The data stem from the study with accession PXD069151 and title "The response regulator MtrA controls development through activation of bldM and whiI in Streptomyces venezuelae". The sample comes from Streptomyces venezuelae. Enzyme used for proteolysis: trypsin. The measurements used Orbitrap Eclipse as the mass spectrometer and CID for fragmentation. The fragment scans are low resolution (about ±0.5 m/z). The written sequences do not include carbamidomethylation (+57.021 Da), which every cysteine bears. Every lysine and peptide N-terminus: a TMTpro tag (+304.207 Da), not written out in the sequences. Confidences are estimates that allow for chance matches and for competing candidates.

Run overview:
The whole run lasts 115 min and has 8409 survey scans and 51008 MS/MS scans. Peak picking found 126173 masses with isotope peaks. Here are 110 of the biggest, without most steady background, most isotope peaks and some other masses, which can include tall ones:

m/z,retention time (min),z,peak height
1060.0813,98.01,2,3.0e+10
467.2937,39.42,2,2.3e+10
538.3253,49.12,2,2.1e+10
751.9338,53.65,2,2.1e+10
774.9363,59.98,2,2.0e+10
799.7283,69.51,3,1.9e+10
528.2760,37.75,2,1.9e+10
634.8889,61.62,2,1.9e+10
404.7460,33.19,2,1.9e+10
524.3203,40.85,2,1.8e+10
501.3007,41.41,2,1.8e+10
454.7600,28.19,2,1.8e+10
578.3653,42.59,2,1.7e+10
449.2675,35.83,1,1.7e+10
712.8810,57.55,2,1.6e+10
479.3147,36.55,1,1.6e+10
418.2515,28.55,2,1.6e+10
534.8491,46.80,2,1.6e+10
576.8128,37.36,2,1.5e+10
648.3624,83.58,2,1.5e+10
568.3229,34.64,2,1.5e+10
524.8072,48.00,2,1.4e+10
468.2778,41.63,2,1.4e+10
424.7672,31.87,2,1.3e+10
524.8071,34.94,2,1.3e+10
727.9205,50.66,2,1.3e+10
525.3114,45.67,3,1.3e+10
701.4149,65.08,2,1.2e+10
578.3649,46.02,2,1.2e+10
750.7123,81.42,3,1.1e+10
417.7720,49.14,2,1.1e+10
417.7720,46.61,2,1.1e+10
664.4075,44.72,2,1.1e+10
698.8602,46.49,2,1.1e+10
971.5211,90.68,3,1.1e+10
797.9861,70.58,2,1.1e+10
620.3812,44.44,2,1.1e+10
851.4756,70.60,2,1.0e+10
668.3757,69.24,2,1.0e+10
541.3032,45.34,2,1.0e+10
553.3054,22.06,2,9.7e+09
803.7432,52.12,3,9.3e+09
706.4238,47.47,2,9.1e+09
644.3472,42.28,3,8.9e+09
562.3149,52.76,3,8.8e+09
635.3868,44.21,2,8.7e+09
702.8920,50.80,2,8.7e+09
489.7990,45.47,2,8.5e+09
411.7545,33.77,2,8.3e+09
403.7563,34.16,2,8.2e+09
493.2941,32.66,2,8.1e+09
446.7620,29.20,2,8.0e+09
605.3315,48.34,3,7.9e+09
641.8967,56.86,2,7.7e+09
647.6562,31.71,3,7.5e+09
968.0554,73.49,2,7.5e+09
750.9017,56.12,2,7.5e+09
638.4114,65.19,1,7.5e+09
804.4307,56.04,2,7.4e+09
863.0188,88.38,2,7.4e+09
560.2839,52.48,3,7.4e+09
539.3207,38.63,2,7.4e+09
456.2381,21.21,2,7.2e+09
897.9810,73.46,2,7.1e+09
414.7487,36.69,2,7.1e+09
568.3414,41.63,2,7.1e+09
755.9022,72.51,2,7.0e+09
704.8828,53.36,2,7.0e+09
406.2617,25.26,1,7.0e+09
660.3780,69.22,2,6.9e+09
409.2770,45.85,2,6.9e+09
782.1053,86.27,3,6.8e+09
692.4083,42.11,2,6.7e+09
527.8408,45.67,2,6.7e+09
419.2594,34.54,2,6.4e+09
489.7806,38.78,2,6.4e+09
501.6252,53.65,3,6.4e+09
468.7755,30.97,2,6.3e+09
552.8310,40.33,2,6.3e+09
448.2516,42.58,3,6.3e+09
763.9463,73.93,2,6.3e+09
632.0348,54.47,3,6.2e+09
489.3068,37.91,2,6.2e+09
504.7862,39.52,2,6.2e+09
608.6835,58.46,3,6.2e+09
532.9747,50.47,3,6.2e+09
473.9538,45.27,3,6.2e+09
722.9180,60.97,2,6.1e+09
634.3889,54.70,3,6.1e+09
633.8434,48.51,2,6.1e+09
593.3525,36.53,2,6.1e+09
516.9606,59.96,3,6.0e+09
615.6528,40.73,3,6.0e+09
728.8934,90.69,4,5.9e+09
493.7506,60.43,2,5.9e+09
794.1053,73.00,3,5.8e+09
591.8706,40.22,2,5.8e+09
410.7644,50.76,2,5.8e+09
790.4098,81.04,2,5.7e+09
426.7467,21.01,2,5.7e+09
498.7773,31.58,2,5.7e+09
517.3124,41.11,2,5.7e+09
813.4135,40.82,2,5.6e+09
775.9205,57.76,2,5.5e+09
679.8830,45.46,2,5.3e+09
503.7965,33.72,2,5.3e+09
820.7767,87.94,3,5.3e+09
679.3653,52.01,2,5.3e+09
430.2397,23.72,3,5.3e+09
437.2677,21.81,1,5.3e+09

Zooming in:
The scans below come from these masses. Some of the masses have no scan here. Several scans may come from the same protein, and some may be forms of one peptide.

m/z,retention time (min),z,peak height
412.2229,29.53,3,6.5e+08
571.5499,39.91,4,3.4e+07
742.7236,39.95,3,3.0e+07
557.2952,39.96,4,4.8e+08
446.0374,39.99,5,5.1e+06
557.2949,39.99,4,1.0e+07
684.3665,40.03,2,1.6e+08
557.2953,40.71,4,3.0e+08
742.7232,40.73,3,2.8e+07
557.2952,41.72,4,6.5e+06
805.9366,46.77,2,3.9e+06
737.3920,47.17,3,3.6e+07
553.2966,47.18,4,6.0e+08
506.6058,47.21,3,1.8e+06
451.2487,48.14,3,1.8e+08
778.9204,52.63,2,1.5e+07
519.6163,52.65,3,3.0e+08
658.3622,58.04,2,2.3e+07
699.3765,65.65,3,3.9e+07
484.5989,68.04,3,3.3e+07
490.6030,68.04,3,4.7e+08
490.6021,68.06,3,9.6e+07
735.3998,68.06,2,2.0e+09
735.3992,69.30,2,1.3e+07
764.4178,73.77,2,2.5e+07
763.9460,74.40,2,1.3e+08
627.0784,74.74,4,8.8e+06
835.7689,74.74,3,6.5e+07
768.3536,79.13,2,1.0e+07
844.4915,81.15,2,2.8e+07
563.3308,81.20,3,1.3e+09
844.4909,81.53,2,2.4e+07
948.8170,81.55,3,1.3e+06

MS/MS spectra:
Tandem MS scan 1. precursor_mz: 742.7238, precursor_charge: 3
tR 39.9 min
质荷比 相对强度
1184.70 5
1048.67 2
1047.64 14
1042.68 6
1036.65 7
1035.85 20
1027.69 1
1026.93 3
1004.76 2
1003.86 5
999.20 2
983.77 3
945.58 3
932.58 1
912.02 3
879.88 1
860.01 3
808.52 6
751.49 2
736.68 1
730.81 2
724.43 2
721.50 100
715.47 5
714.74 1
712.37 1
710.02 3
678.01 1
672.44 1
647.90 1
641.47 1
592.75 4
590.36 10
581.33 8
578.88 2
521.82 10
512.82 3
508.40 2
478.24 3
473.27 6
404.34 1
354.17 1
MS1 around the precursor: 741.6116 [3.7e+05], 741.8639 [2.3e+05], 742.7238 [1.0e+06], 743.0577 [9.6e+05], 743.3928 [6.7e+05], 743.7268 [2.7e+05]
Assignments:
508.40 y2
808.52 y6
945.58 y7
473.27 y7²⁺
1042.68 y8
521.82 y8²⁺
590.36 y9²⁺
912.02 y15²⁺
1047.64 b7
1184.70 b8
710.02 b10²⁺
860.01 b14²⁺
512.82 y8-H2O²⁺
581.33 y9-H2O²⁺
1048.67 b7+i
Leading candidate: VAM(ox)NPVDHPHGGGEGK
Probability: 99%

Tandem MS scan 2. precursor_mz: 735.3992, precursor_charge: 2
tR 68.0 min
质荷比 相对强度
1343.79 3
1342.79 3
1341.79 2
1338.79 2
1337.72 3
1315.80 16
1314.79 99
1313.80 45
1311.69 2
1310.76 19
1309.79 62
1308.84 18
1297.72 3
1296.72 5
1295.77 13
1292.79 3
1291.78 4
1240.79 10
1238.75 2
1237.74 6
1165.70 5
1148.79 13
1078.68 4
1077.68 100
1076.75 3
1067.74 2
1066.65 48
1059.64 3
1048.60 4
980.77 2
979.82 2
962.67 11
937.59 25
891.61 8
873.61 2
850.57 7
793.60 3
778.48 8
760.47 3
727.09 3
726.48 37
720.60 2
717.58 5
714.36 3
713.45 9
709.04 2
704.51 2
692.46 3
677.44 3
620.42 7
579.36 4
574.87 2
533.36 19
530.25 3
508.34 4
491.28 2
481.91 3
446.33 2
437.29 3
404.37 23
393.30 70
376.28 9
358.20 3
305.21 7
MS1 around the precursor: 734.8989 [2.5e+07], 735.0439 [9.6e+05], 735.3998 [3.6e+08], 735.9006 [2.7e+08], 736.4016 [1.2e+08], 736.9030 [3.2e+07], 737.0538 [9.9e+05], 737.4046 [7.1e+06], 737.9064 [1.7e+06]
Assignments:
393.30 y3
508.34 y4
579.36 y5
692.46 y6
793.60 y7
850.57 y8
937.59 y9
1066.65 y10
404.37 b1
533.36 b2
620.42 b3
677.44 b4
778.48 b5
891.61 b6
962.67 b7
1077.68 b8
1148.79 b9
1295.77 b10
305.21 y2-NH3
491.28 y4-NH3
1048.60 y10-H2O
760.47 b5-H2O
873.61 b6-H2O
1059.64 b8-H2O
376.28 a1 or y3-NH3
726.48 parent-H2O²⁺
1067.74 y10+i
1078.68 b8+i
1296.72 b10+i
Leading candidate: VESGTLADAFR
Probability: 99%

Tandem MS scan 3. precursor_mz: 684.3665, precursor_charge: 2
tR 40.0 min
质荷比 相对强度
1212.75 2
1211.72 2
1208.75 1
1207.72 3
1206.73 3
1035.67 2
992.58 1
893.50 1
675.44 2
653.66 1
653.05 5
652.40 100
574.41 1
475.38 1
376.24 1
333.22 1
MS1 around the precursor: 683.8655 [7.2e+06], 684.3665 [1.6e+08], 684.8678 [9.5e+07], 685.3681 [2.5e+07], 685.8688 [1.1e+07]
Assignments:
333.22 y3
475.38 b2
574.41 b3
1035.67 b8
675.44 parent-H2O²⁺
Leading candidate: AVVM(ox)AGGEGTR
Probability: 90%

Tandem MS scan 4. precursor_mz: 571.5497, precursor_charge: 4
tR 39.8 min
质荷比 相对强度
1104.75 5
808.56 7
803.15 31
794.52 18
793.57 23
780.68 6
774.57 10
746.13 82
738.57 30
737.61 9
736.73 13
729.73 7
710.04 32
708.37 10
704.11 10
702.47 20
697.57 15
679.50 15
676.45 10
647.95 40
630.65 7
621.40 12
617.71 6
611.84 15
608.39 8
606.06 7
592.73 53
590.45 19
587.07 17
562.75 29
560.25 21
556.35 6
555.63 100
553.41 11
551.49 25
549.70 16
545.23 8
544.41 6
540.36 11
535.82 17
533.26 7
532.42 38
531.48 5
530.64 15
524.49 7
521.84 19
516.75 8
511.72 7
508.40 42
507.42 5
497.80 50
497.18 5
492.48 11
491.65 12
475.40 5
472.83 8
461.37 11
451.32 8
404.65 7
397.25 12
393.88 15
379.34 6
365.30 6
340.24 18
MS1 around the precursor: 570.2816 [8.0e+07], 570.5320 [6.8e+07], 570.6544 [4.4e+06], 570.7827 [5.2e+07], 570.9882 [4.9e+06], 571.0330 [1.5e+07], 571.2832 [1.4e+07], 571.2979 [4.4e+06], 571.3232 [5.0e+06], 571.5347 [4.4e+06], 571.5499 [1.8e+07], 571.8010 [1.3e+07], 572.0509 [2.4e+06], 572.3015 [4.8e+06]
Compared with scan 1, this peptide measures about 57.02 Da heavier. The two peak together, so the shorter may have broken off the longer in the ion source. The peaks in common include that scan's y2, y6, y8²⁺ and y9²⁺. Moved by the same mass, divided by the ion's charge: scan 1's b7 to 1104.75 (b8 here), b10²⁺ to 738.57 (b11²⁺ here).
Assignments:
451.32 y1
508.40 y2
808.56 y6
521.84 y8²⁺
590.45 y9²⁺
647.95 y10²⁺
697.57 y11²⁺
746.13 y12²⁺
497.80 y12³⁺
803.15 y13²⁺
535.82 y13³⁺
461.37 b2
532.42 b3
679.50 b4
793.57 b5
1104.75 b8
621.40 b9²⁺
738.57 b11²⁺
592.73 b15³⁺
611.84 b16³⁺
676.45 y4-H2O
533.26 b3+i
Leading candidate: GVAM(ox)NPVDHPHGGGEGK
Probability: 99%

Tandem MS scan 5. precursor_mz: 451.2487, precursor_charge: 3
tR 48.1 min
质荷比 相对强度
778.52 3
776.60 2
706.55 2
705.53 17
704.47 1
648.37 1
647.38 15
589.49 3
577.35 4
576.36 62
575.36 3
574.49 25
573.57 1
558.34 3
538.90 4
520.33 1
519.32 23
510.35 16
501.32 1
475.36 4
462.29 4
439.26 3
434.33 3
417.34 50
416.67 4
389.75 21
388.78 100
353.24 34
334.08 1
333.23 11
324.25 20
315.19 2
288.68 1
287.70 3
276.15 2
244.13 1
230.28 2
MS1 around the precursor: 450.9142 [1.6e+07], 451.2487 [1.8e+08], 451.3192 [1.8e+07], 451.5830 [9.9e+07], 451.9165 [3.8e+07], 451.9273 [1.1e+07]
Against scan 3, this peptide measures about 15.99 Da lighter. Shared peaks include that scan's b2, b3 and y3.
Assignments:
276.15 y2
333.23 y3
462.29 y4
519.32 y5
576.36 y6
647.38 y7
324.25 y7²⁺
778.52 y8
439.26 y9²⁺
475.36 b2
574.49 b3
705.53 b4
353.24 b4²⁺
388.78 b5²⁺
417.34 b6²⁺
510.35 b8²⁺
538.90 b9²⁺
589.49 b10²⁺
558.34 y6-H2O
520.33 y5+i
575.36 b3+i
577.35 y6+i
648.37 y7+i
706.55 b4+i
Leading candidate: AVVMAGGEGTR
Probability: 99%

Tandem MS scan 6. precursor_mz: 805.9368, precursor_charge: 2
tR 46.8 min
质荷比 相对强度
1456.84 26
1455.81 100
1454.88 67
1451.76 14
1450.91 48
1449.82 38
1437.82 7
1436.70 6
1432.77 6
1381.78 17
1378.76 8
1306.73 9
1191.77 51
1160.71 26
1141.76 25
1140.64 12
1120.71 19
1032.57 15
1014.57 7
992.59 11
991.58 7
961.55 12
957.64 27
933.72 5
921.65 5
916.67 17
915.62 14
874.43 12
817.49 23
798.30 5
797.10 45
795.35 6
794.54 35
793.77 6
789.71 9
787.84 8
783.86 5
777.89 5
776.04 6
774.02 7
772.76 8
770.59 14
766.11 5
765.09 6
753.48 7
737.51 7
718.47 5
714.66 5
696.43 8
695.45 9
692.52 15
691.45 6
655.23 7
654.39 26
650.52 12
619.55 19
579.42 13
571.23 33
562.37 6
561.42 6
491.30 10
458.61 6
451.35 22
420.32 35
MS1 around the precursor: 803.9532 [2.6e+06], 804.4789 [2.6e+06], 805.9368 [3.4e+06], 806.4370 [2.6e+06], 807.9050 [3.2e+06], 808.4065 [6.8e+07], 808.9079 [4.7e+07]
Assignments:
451.35 y1
579.42 y2
650.52 y3
737.51 y4
794.54 y5
957.64 y6
1120.71 y7
1191.77 y8
420.32 b1
491.30 b2
654.39 b3
817.49 b4
874.43 b5
961.55 b6
1032.57 b7
1160.71 b8
561.42 y2-H2O
562.37 y2-NH3
1014.57 b7-H2O
797.10 parent-H2O²⁺
655.23 b3+i
795.35 y5+i
Leading candidate: DAYYGSAQK
Probability: 99%

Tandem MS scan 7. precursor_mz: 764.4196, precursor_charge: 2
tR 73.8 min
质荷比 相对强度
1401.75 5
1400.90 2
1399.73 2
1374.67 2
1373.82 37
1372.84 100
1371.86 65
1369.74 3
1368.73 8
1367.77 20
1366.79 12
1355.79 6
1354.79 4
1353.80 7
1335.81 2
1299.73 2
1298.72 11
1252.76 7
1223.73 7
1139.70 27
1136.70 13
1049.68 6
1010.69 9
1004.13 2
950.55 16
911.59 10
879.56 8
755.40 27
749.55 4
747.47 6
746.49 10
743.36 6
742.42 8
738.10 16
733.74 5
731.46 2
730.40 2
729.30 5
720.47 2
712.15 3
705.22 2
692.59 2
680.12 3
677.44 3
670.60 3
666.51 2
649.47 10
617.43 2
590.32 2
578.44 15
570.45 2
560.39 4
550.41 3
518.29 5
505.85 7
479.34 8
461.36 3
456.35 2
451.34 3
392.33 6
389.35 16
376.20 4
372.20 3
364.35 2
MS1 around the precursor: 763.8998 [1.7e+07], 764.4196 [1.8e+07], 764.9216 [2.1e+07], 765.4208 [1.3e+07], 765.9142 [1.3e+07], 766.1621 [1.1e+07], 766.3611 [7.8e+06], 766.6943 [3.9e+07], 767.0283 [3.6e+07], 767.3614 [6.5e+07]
Assignments:
389.35 y3
518.29 y4
617.43 y5
879.56 y7
950.55 y8
1049.68 y9
1136.70 y10
392.33 b1
479.34 b2
578.44 b3
649.47 b4
911.59 b6
1010.69 b7
1139.70 b8
1252.76 b9
1353.80 b10
461.36 b2-H2O
560.39 b3-H2O
1335.81 b10-H2O
364.35 a1
451.34 a2
550.41 a3
746.49 b5-H2O or y6-H2O
755.40 parent-H2O²⁺
1354.79 b10+i
Leading candidate: SSVADFVEITR
Probability: 99%

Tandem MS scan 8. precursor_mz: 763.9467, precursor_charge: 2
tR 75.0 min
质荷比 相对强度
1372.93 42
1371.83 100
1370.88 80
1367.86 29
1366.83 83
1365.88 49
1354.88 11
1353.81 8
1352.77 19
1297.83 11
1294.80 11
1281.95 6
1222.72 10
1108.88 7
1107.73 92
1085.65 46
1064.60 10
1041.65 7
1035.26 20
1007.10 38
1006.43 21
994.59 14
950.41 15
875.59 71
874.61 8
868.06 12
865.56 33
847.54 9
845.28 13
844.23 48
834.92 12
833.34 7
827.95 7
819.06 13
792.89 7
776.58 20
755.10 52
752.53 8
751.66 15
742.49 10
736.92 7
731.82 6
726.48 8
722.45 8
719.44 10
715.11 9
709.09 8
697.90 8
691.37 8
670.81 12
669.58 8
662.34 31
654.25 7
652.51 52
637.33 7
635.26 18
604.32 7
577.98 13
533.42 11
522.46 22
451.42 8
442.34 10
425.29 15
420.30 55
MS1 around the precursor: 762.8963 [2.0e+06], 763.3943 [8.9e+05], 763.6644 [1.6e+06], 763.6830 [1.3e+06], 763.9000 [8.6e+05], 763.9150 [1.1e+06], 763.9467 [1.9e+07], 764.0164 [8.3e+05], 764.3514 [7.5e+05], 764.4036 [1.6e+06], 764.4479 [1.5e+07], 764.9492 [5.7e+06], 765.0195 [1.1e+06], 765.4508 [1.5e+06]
Assignments:
442.34 y4
652.51 y6
751.66 y7
865.56 y8
994.59 y9
1107.73 y10
420.30 b1
533.42 b2
662.34 b3
776.58 b4
875.59 b5
1085.65 b7
1281.95 b9
1352.77 b10
425.29 y4-NH3
847.54 a5 or y8-H2O
755.10 parent-H2O²⁺
752.53 y7+i
1108.88 y10+i
1353.81 b10+i
Leading candidate: DLENVPLPVAR
Probability: 99%

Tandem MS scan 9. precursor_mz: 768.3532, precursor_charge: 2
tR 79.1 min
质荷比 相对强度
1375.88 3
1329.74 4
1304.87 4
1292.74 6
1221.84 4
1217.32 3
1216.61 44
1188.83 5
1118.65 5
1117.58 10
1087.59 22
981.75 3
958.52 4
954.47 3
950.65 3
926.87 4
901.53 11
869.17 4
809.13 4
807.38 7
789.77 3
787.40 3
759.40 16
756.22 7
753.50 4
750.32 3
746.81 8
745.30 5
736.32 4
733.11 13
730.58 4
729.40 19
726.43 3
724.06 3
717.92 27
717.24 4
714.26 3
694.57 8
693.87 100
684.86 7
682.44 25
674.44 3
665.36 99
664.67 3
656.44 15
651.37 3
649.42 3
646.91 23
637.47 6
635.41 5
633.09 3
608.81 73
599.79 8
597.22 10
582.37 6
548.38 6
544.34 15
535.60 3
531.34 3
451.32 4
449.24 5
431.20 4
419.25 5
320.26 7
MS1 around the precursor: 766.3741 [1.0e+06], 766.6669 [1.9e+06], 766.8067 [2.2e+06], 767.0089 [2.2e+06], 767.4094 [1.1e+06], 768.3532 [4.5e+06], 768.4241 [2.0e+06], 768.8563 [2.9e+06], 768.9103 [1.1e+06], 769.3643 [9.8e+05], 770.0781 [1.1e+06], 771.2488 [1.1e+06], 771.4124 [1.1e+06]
Assignments:
320.26 y3
449.24 y4
635.41 y6
750.32 y7
807.38 y8
954.47 y9
1117.58 y10
419.25 b1
582.37 b2
729.40 b3
901.53 b5
958.52 b6
1087.59 b7
1216.61 b8
1329.74 b9
431.20 y4-H2O
759.40 parent-H2O²⁺
730.58 b3+i
1118.65 y10+i
Leading candidate: NYFGDGEELGM
Probability: 99%

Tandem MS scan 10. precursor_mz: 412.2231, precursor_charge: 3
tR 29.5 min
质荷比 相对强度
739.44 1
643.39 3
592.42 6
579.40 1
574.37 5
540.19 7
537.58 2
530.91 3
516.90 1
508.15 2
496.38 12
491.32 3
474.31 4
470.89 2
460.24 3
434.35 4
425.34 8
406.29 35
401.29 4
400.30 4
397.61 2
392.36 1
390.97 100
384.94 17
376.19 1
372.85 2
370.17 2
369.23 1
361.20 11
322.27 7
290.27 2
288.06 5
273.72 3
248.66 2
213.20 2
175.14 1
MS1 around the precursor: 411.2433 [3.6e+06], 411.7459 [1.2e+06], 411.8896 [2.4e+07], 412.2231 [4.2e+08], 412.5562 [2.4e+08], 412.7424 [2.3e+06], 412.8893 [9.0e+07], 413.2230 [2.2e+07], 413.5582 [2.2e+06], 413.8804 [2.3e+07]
Assignments:
425.34 y3
213.20 y3²⁺
496.38 y4
248.66 y4²⁺
643.39 y5
322.27 y5²⁺
434.35 b1
491.32 b2
592.42 b3
739.44 b4
530.91 b7²⁺
574.37 b3-H2O
361.20 b4-H2O²⁺
Leading candidate: EGTM(ox)AHLR
Probability: 99%

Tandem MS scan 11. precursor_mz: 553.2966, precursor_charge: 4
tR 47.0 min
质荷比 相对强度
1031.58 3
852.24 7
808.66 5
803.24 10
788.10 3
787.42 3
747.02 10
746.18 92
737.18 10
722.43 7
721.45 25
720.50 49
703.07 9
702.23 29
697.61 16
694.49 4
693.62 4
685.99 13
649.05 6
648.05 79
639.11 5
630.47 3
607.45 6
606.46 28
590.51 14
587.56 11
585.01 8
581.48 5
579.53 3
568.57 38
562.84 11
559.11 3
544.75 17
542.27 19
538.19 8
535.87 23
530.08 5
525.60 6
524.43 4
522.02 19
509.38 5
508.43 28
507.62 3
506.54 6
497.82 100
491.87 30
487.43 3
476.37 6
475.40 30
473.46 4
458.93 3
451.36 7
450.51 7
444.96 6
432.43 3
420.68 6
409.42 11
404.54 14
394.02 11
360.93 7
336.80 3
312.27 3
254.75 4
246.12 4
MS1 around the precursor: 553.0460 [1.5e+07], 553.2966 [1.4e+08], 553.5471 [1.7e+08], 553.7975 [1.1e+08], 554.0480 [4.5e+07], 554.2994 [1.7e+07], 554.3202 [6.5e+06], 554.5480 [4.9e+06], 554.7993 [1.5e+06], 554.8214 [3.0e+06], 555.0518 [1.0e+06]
Against scan 1, this peptide measures about 15.99 Da lighter. The peaks in common include scan 1's y2, y6, y7²⁺, y8²⁺ and y9²⁺. Moved by the same mass, divided by the ion's charge: scan 1's b7 to 1031.58, b10²⁺ to 702.23, b14²⁺ to 852.24.
Assignments:
451.36 y1
508.43 y2
254.75 y2²⁺
808.66 y6
473.46 y7²⁺
522.02 y8²⁺
590.51 y9²⁺
394.02 y9³⁺
648.05 y10²⁺
697.61 y11²⁺
746.18 y12²⁺
497.82 y12³⁺
803.24 y13²⁺
535.87 y13³⁺
475.40 b2
606.46 b3
720.50 b4
409.42 b5²⁺
1031.58 b7
585.01 b8²⁺
702.23 b10²⁺
787.42 b13²⁺
852.24 b14²⁺
568.57 b14³⁺
587.56 b15³⁺
737.18 y12-H2O²⁺
476.37 b2+i
509.38 y2+i
607.45 b3+i
721.45 b4+i
Leading candidate: VAMNPVDHPHGGGEGK
Probability: 99%

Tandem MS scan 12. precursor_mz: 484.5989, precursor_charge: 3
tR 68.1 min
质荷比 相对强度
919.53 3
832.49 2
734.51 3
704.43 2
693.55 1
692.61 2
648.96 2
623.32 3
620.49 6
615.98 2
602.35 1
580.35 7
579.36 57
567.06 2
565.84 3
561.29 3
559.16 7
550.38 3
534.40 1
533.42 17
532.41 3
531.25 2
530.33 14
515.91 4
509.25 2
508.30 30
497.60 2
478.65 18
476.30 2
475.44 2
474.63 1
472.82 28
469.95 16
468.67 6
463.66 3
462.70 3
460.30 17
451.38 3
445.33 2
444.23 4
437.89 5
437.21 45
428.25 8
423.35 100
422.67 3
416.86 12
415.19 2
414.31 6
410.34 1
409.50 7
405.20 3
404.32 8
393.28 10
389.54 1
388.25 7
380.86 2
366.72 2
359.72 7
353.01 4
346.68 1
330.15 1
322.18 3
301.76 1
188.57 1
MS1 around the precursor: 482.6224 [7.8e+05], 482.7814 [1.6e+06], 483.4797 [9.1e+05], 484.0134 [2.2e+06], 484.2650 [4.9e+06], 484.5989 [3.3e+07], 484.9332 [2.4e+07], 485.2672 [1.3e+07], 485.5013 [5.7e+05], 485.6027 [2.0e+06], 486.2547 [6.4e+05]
Relative to scan 2, the neutral mass is about 18.01 Da lighter. Shared peaks include scan 2's b1, b2, b3, y3, y4 and y5. Shifted by that mass: that scan's y8 to 832.49, y9 to 919.53.
Assignments:
322.18 y2
393.28 y3
508.30 y4
579.36 y5
388.25 y7²⁺
832.49 y8
416.86 y8²⁺
919.53 y9
460.30 y9²⁺
404.32 b1
533.42 b2
620.49 b3
380.86 b5²⁺
437.21 b6²⁺
472.82 b7²⁺
530.33 b8²⁺
565.84 b9²⁺
561.29 y5-H2O
478.65 parent-H2O³⁺
405.20 b1+i
509.25 y4+i
534.40 b2+i
580.35 y5+i
Leading candidate: VESGT(-h2o)LADAFR
Probability: 50%
Runners-up: VES(-h2o)GTLADAFR (35%)

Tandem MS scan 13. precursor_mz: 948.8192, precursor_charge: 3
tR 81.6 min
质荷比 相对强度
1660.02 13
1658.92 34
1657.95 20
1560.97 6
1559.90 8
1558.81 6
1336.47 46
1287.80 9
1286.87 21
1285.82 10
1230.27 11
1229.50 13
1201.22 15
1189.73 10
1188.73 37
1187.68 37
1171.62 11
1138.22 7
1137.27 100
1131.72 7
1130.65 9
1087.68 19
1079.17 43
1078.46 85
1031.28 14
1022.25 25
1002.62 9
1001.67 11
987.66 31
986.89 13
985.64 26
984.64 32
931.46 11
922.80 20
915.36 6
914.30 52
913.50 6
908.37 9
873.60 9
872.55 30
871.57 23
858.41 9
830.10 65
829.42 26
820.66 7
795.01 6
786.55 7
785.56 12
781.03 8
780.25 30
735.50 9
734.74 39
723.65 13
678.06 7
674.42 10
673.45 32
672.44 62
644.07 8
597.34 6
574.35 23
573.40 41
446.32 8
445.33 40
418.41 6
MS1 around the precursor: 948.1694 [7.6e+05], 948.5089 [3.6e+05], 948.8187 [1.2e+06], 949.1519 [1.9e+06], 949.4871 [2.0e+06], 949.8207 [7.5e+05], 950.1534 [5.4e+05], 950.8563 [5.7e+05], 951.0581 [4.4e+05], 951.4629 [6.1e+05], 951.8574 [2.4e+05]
Assignments:
445.33 y4
573.40 y5
672.44 y6
785.56 y7
872.55 y8
1001.67 y9
1130.65 y10
1187.68 y11
644.07 y12²⁺
1559.90 y14
987.66 y18²⁺
418.41 b1
871.57 b6
984.64 b7
1285.82 b10
723.65 b11²⁺
1558.81 b12
1657.95 b13
829.42 b13²⁺
858.41 b14²⁺
922.80 b15²⁺
1229.50 b21²⁺
820.66 b13-H2O²⁺
913.50 b15-H2O²⁺
780.25 b12²⁺ or y14²⁺
446.32 y4+i
673.45 y6+i
786.55 y7+i
873.60 y8+i
1002.62 y9+i
1131.72 y10+i
1560.97 y14+i
Leading candidate: IED(-h2o)GAVIGDECLVGEESIVQGNVR
Probability: 50%
Runners-up: IE(-h2o)DGAVIGDECLVGEESIVQGNVR (35%)

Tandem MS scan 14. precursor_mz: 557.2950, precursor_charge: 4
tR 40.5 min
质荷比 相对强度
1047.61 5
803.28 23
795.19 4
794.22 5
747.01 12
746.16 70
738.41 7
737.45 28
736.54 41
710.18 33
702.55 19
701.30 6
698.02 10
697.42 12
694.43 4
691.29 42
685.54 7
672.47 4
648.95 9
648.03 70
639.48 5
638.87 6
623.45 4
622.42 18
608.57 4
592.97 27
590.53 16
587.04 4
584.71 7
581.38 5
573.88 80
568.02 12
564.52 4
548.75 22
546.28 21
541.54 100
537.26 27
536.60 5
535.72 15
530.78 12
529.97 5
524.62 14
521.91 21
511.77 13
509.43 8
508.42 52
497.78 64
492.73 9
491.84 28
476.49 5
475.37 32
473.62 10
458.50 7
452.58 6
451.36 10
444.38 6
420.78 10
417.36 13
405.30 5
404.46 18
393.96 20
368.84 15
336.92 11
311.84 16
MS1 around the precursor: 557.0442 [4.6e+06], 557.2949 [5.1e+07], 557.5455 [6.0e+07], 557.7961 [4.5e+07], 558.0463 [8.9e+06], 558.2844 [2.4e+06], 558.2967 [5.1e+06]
Same neutral mass as scan 1, at another charge. Shared peaks include scan 1's b7, b10²⁺, y2, y8²⁺ and y9²⁺.
Assignments:
451.36 y1
508.42 y2
694.43 y4
521.91 y8²⁺
590.53 y9²⁺
393.96 y9³⁺
648.03 y10²⁺
697.42 y11²⁺
746.16 y12²⁺
497.78 y12³⁺
803.28 y13²⁺
535.72 y13³⁺
404.46 b1
475.37 b2
622.42 b3
736.54 b4
1047.61 b7
710.18 b10²⁺
573.88 b14³⁺
581.38 y9-H2O²⁺
638.87 y10-H2O²⁺
473.62 y7²⁺ or b10³⁺
592.97 b8²⁺ or b15³⁺
405.30 b1+i
476.49 b2+i
509.43 y2+i
623.45 b3+i
Leading candidate: VAM(ox)NPVDHPHGGGEGK
Probability: 99%

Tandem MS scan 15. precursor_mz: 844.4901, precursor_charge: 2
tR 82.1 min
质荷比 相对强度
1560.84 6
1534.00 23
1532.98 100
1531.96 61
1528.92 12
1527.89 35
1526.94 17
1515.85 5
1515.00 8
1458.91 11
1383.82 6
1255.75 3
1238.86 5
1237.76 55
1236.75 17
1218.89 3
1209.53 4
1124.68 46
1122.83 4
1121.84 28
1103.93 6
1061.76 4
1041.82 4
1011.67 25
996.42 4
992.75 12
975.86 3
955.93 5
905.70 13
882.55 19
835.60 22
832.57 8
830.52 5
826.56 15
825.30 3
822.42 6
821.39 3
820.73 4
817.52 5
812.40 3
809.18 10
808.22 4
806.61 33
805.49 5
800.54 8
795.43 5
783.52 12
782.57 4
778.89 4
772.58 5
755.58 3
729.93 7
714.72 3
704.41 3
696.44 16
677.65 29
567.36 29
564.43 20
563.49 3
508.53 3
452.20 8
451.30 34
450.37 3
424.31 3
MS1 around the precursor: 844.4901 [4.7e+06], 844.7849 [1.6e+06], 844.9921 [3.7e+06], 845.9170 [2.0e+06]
Assignments:
451.30 y1
564.43 y2
677.65 y3
806.61 y4
905.70 y5
992.75 y6
1121.84 y7
1236.75 y8
567.36 b2
696.44 b3
783.52 b4
882.55 b5
1011.67 b6
1124.68 b7
1237.76 b8
1218.89 y8-H2O
424.31 a1
835.60 parent-H2O²⁺
452.20 y1+i
1122.83 y7+i
1238.86 b8+i
Leading candidate: FDESVELLK
Probability: 99%

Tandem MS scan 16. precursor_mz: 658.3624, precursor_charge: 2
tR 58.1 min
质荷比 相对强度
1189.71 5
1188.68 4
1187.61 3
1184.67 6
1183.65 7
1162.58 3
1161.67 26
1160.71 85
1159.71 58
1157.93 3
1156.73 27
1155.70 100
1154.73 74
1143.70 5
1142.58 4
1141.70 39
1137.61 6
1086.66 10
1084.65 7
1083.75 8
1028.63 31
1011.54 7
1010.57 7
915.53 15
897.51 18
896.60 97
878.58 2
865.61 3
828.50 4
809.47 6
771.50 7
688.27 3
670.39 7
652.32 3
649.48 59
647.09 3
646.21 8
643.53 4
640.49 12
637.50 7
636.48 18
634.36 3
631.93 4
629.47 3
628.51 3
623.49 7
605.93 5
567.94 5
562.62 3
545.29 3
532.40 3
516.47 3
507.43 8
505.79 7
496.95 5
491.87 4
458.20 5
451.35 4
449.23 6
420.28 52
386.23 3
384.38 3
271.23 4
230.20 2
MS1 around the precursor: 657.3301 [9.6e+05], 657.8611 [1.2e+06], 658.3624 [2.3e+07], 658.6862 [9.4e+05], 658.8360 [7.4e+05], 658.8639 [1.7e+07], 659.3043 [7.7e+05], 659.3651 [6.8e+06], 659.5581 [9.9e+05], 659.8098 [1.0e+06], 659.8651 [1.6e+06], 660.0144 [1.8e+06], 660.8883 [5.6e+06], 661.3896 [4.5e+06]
Assignments:
809.47 y7
896.60 y8
420.28 b1
507.43 b2
670.39 b3
771.50 b4
828.50 b5
915.53 b6
1028.63 b7
1141.70 b8
271.23 y2-NH3
384.38 y3-NH3
628.51 y6-H2O
629.47 y6-NH3
878.58 y8-H2O
652.32 b3-H2O
1010.57 b7-H2O
649.48 parent-H2O²⁺
1142.58 b8+i
Leading candidate: DSYTGSLLR
Probability: 99%

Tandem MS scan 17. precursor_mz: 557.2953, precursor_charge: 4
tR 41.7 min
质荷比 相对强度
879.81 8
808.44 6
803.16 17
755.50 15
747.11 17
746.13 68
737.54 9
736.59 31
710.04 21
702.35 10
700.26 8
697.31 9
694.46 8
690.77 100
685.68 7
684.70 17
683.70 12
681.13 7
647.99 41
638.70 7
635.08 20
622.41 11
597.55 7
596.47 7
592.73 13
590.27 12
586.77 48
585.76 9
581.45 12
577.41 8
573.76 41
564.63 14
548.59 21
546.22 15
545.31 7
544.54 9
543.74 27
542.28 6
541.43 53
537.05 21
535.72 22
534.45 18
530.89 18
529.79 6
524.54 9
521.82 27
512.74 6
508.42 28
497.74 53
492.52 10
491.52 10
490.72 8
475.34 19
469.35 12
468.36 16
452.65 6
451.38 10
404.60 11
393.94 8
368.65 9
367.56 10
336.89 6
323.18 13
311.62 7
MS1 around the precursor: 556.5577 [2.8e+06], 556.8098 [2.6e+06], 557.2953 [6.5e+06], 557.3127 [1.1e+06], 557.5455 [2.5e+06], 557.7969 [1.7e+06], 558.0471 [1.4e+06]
The same precursor as scan 14. The peaks in common include scan 14's y1, y2, y4, y8²⁺, y10²⁺, y12²⁺, y12³⁺ and y13²⁺.
Assignments:
451.38 y1
508.42 y2
694.46 y4
808.44 y6
521.82 y8²⁺
647.99 y10²⁺
746.13 y12²⁺
497.74 y12³⁺
803.16 y13²⁺
475.34 b2
622.41 b3
736.59 b4
710.04 b10²⁺
573.76 b14³⁺
737.54 b4+i
Leading candidate: VAM(ox)NPVDHPHGGGEGK
Probability: 99%

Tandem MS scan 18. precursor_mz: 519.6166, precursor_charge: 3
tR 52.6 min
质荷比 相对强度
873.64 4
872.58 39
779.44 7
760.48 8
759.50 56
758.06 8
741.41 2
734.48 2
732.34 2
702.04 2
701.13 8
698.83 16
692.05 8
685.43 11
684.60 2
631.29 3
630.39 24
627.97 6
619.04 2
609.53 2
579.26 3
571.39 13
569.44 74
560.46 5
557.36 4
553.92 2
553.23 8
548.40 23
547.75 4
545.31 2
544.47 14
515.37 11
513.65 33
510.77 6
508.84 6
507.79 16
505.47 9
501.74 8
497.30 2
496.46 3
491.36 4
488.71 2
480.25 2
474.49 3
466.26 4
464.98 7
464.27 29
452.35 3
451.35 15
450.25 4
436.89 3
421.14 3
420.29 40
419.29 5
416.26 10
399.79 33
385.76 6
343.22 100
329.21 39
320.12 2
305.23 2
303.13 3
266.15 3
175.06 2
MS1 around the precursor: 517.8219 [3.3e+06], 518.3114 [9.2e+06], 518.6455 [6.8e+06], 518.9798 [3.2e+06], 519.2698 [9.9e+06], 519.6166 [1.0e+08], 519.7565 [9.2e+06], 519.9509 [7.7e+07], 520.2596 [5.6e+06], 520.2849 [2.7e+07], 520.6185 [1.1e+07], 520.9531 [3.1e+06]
Assignments:
416.26 y3
515.37 y4
630.39 y5
759.50 y6
872.58 y7
436.89 y7²⁺
505.47 y8²⁺
569.44 y10²⁺
420.29 b1
491.36 b2
548.40 b3
685.43 b4
343.22 b4²⁺
399.79 b5²⁺
464.27 b6²⁺
571.39 b8²⁺
627.97 b9²⁺
692.05 b10²⁺
741.41 y6-H2O
513.65 parent-H2O³⁺
421.14 b1+i
631.29 y5+i
760.48 y6+i
873.64 y7+i
Leading candidate: DAGHLEDVIQR
Probability: 99%

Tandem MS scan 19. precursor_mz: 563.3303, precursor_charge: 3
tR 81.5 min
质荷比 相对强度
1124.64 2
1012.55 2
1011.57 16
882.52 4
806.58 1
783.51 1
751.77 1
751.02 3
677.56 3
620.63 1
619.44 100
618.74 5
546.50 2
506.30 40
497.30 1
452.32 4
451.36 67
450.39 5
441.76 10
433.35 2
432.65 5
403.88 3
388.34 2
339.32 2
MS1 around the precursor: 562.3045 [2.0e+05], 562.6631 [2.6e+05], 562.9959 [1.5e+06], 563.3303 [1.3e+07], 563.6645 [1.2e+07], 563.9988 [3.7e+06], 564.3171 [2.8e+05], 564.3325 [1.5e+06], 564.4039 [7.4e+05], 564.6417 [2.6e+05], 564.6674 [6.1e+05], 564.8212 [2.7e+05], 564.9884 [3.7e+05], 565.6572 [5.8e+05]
Same neutral mass as scan 15, at another charge. Recurring here: scan 15's b4, b5, b6, b7, y1, y3 and y4.
Assignments:
451.36 y1
677.56 y3
339.32 y3²⁺
806.58 y4
403.88 y4²⁺
783.51 b4
882.52 b5
441.76 b5²⁺
1011.57 b6
506.30 b6²⁺
1124.64 b7
433.35 y1-H2O
546.50 y2-H2O
1012.55 b6+i
Leading candidate: FDESVELLK
Probability: 99%

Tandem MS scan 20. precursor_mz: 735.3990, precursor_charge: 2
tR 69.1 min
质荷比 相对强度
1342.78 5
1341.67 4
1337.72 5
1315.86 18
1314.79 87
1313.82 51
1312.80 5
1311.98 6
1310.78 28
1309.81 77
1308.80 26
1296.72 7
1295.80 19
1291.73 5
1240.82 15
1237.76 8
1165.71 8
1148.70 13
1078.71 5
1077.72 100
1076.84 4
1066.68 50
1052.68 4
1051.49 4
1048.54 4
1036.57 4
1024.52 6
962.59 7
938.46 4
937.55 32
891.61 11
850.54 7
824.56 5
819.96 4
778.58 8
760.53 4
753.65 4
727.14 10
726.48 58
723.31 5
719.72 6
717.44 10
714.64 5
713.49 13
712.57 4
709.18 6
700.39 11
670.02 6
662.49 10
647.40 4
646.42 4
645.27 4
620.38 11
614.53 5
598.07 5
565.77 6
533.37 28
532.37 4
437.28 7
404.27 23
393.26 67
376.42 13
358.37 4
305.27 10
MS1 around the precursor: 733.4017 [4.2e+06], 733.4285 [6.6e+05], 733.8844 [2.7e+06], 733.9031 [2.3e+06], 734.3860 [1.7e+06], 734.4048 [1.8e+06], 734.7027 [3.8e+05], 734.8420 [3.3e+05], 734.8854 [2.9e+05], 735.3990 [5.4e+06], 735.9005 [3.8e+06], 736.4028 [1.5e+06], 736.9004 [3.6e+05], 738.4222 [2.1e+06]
The same precursor as scan 2. Recurring here: scan 2's b7, b8, b9, b10, y3, y8, y9 and y10.
Assignments:
393.26 y3
850.54 y8
937.55 y9
1066.68 y10
404.27 b1
533.37 b2
620.38 b3
778.58 b5
891.61 b6
962.59 b7
1077.72 b8
1148.70 b9
1295.80 b10
305.27 y2-NH3
1048.54 y10-H2O
760.53 b5-H2O
376.42 a1
726.48 parent-H2O²⁺
938.46 y9+i
1078.71 b8+i
1296.72 b10+i
Leading candidate: VESGTLADAFR
Probability: 99%

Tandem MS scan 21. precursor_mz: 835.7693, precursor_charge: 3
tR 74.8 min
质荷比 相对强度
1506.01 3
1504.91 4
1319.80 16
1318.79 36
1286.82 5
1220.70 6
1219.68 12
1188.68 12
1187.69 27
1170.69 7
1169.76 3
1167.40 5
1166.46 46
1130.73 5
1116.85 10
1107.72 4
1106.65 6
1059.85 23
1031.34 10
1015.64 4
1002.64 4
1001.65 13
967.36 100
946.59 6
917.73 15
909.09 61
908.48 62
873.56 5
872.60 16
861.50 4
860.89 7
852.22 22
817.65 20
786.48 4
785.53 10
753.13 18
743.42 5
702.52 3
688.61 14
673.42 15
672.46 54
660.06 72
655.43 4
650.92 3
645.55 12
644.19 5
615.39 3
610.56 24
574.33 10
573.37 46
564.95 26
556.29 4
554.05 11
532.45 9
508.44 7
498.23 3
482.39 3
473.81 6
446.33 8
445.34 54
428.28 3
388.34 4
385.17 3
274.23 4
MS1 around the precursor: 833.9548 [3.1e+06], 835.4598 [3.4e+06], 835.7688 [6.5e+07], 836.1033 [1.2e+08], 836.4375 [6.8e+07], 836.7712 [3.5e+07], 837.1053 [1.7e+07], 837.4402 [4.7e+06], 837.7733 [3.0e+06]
Assignments:
274.23 y2
388.34 y3
445.34 y4
573.37 y5
672.46 y6
785.53 y7
872.60 y8
1001.65 y9
1130.73 y10
1187.69 y11
1286.82 y12
644.19 y12²⁺
532.45 b3
645.55 b4
702.52 b5
946.59 b7
1106.65 b8
554.05 b8²⁺
1219.68 b9
610.56 b9²⁺
1318.79 b10
660.06 b10²⁺
688.61 b11²⁺
1504.91 b12
753.13 b12²⁺
917.73 b15²⁺
967.36 b16²⁺
1031.34 b17²⁺
1059.85 b18²⁺
1116.85 b19²⁺
1166.46 b20²⁺
428.28 y4-NH3
556.29 y5-NH3
655.43 y6-NH3
1169.76 y11-H2O
1170.69 y11-NH3
650.92 b10-H2O²⁺
852.22 b14-H2O²⁺
908.48 b15-H2O²⁺
817.65 b6 or b13²⁺
446.33 y4+i
574.33 y5+i
673.42 y6+i
786.48 y7+i
873.56 y8+i
1002.64 y9+i
1188.68 y11+i
1220.70 b9+i
1319.80 b10+i
1506.01 b12+i
Leading candidate: GAVIGDECLVGEESIVQGNVR
Probability: 99%

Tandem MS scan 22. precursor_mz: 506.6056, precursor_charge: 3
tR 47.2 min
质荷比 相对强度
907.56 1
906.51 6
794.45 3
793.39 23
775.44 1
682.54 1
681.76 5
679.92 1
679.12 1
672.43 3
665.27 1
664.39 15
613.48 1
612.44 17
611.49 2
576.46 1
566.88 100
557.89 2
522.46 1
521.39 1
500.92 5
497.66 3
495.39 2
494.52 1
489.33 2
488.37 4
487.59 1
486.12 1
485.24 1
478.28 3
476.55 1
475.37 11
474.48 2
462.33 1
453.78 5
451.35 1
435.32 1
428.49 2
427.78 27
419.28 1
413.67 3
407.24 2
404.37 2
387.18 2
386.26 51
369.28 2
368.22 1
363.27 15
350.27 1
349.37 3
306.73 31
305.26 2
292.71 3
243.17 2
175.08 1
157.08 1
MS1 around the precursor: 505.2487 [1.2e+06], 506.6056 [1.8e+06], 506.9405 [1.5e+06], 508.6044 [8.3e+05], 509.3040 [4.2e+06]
Assignments:
386.26 y3
664.39 y5
793.39 y6
906.51 y7
453.78 y7²⁺
475.37 b2
612.44 b3
306.73 b3²⁺
363.27 b4²⁺
427.78 b5²⁺
566.88 b7²⁺
672.43 b9²⁺
369.28 y3-NH3
387.18 y3+i
476.55 b2+i
613.48 b3+i
665.27 y5+i
794.45 y6+i
907.56 y7+i
Leading candidate: VAHIEYDPNR
Probability: 99%

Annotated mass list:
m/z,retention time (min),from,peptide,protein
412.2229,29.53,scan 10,EGTM(ox)AHLR,rplB
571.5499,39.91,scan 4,GVAM(ox)NPVDHPHGGGEGK,rplB
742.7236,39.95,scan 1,VAM(ox)NPVDHPHGGGEGK,rplB
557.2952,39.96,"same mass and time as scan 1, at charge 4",VAM(ox)NPVDHPHGGGEGK,rplB
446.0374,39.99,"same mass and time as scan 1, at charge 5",VAM(ox)NPVDHPHGGGEGK,rplB
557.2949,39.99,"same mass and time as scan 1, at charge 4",VAM(ox)NPVDHPHGGGEGK,rplB
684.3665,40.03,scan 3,AVVM(ox)AGGEGTR,Mannose-1-phosphate guanyltransferase (A0A5P2AYL2)
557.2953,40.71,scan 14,VAM(ox)NPVDHPHGGGEGK,rplB
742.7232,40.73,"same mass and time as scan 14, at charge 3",VAM(ox)NPVDHPHGGGEGK,rplB
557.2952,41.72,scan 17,VAM(ox)NPVDHPHGGGEGK,rplB
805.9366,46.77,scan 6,DAYYGSAQK,gatA
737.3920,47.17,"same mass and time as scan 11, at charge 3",VAMNPVDHPHGGGEGK,rplB
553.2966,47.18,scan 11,VAMNPVDHPHGGGEGK,rplB
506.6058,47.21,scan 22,VAHIEYDPNR,rplB
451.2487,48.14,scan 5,AVVMAGGEGTR,Mannose-1-phosphate guanyltransferase (A0A5P2AYL2)
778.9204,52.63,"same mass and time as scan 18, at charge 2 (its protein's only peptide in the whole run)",DAGHLEDVIQR,AsnC family transcriptional regulator (A0A5P2B5I8) (rests on one peptide)
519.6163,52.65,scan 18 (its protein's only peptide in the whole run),DAGHLEDVIQR,AsnC family transcriptional regulator (A0A5P2B5I8) (rests on one peptide)
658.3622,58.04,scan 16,DSYTGSLLR,Mannose-1-phosphate guanyltransferase (A0A5P2AYL2)
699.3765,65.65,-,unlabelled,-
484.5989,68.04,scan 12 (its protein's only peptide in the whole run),VESGT(-h2o)LADAFR (site uncertain),phospholipase C (A0A5P2AN10) (rests on one peptide)
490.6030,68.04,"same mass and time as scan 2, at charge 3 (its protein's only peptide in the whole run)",VESGTLADAFR,phospholipase C (A0A5P2AN10) (rests on one peptide)
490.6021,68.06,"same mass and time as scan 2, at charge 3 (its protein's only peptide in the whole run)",VESGTLADAFR,phospholipase C (A0A5P2AN10) (rests on one peptide)
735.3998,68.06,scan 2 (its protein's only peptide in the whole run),VESGTLADAFR,phospholipase C (A0A5P2AN10) (rests on one peptide)
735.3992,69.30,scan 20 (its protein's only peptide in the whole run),VESGTLADAFR,phospholipase C (A0A5P2AN10) (rests on one peptide)
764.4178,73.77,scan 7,SSVADFVEITR,rplB
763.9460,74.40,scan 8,DLENVPLPVAR,Mannose-1-phosphate guanyltransferase (A0A5P2AYL2)
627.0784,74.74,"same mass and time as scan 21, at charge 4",GAVIGDECLVGEESIVQGNVR,Mannose-1-phosphate guanyltransferase (A0A5P2AYL2)
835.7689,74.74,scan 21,GAVIGDECLVGEESIVQGNVR,Mannose-1-phosphate guanyltransferase (A0A5P2AYL2)
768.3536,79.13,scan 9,NYFGDGEELGM,Mannose-1-phosphate guanyltransferase (A0A5P2AYL2)
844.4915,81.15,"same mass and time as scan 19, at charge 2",FDESVELLK,gatA
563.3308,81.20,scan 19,FDESVELLK,gatA
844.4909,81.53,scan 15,FDESVELLK,gatA
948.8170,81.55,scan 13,IED(-h2o)GAVIGDECLVGEESIVQGNVR (site uncertain),Mannose-1-phosphate guanyltransferase (A0A5P2AYL2)

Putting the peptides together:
- Scans 1, 4, 7, 10, 11, 14, 17 and 22: 5 peptides of Large ribosomal subunit protein uL2 (rplB, A0A5P2DLZ8). These scans cover residues 16-26, 79-88, 169-176 and 223-239 of its 278 residues.
- Scans 3, 5, 8, 9, 13, 16 and 21: 6 peptides of Mannose-1-phosphate guanyltransferase (DEJ46_33195, A0A5P2AYL2). These scans cover residues 3-13, 62-72, 334-357, 450-460 and 531-539 of its 831 residues.
- Scans 6, 15 and 19: 2 peptides of Glutamyl-tRNA(Gln) amidotransferase subunit A (gatA, A0A5P2AQ20). These scans cover residues 284-292 and 378-386 of its 499 residues.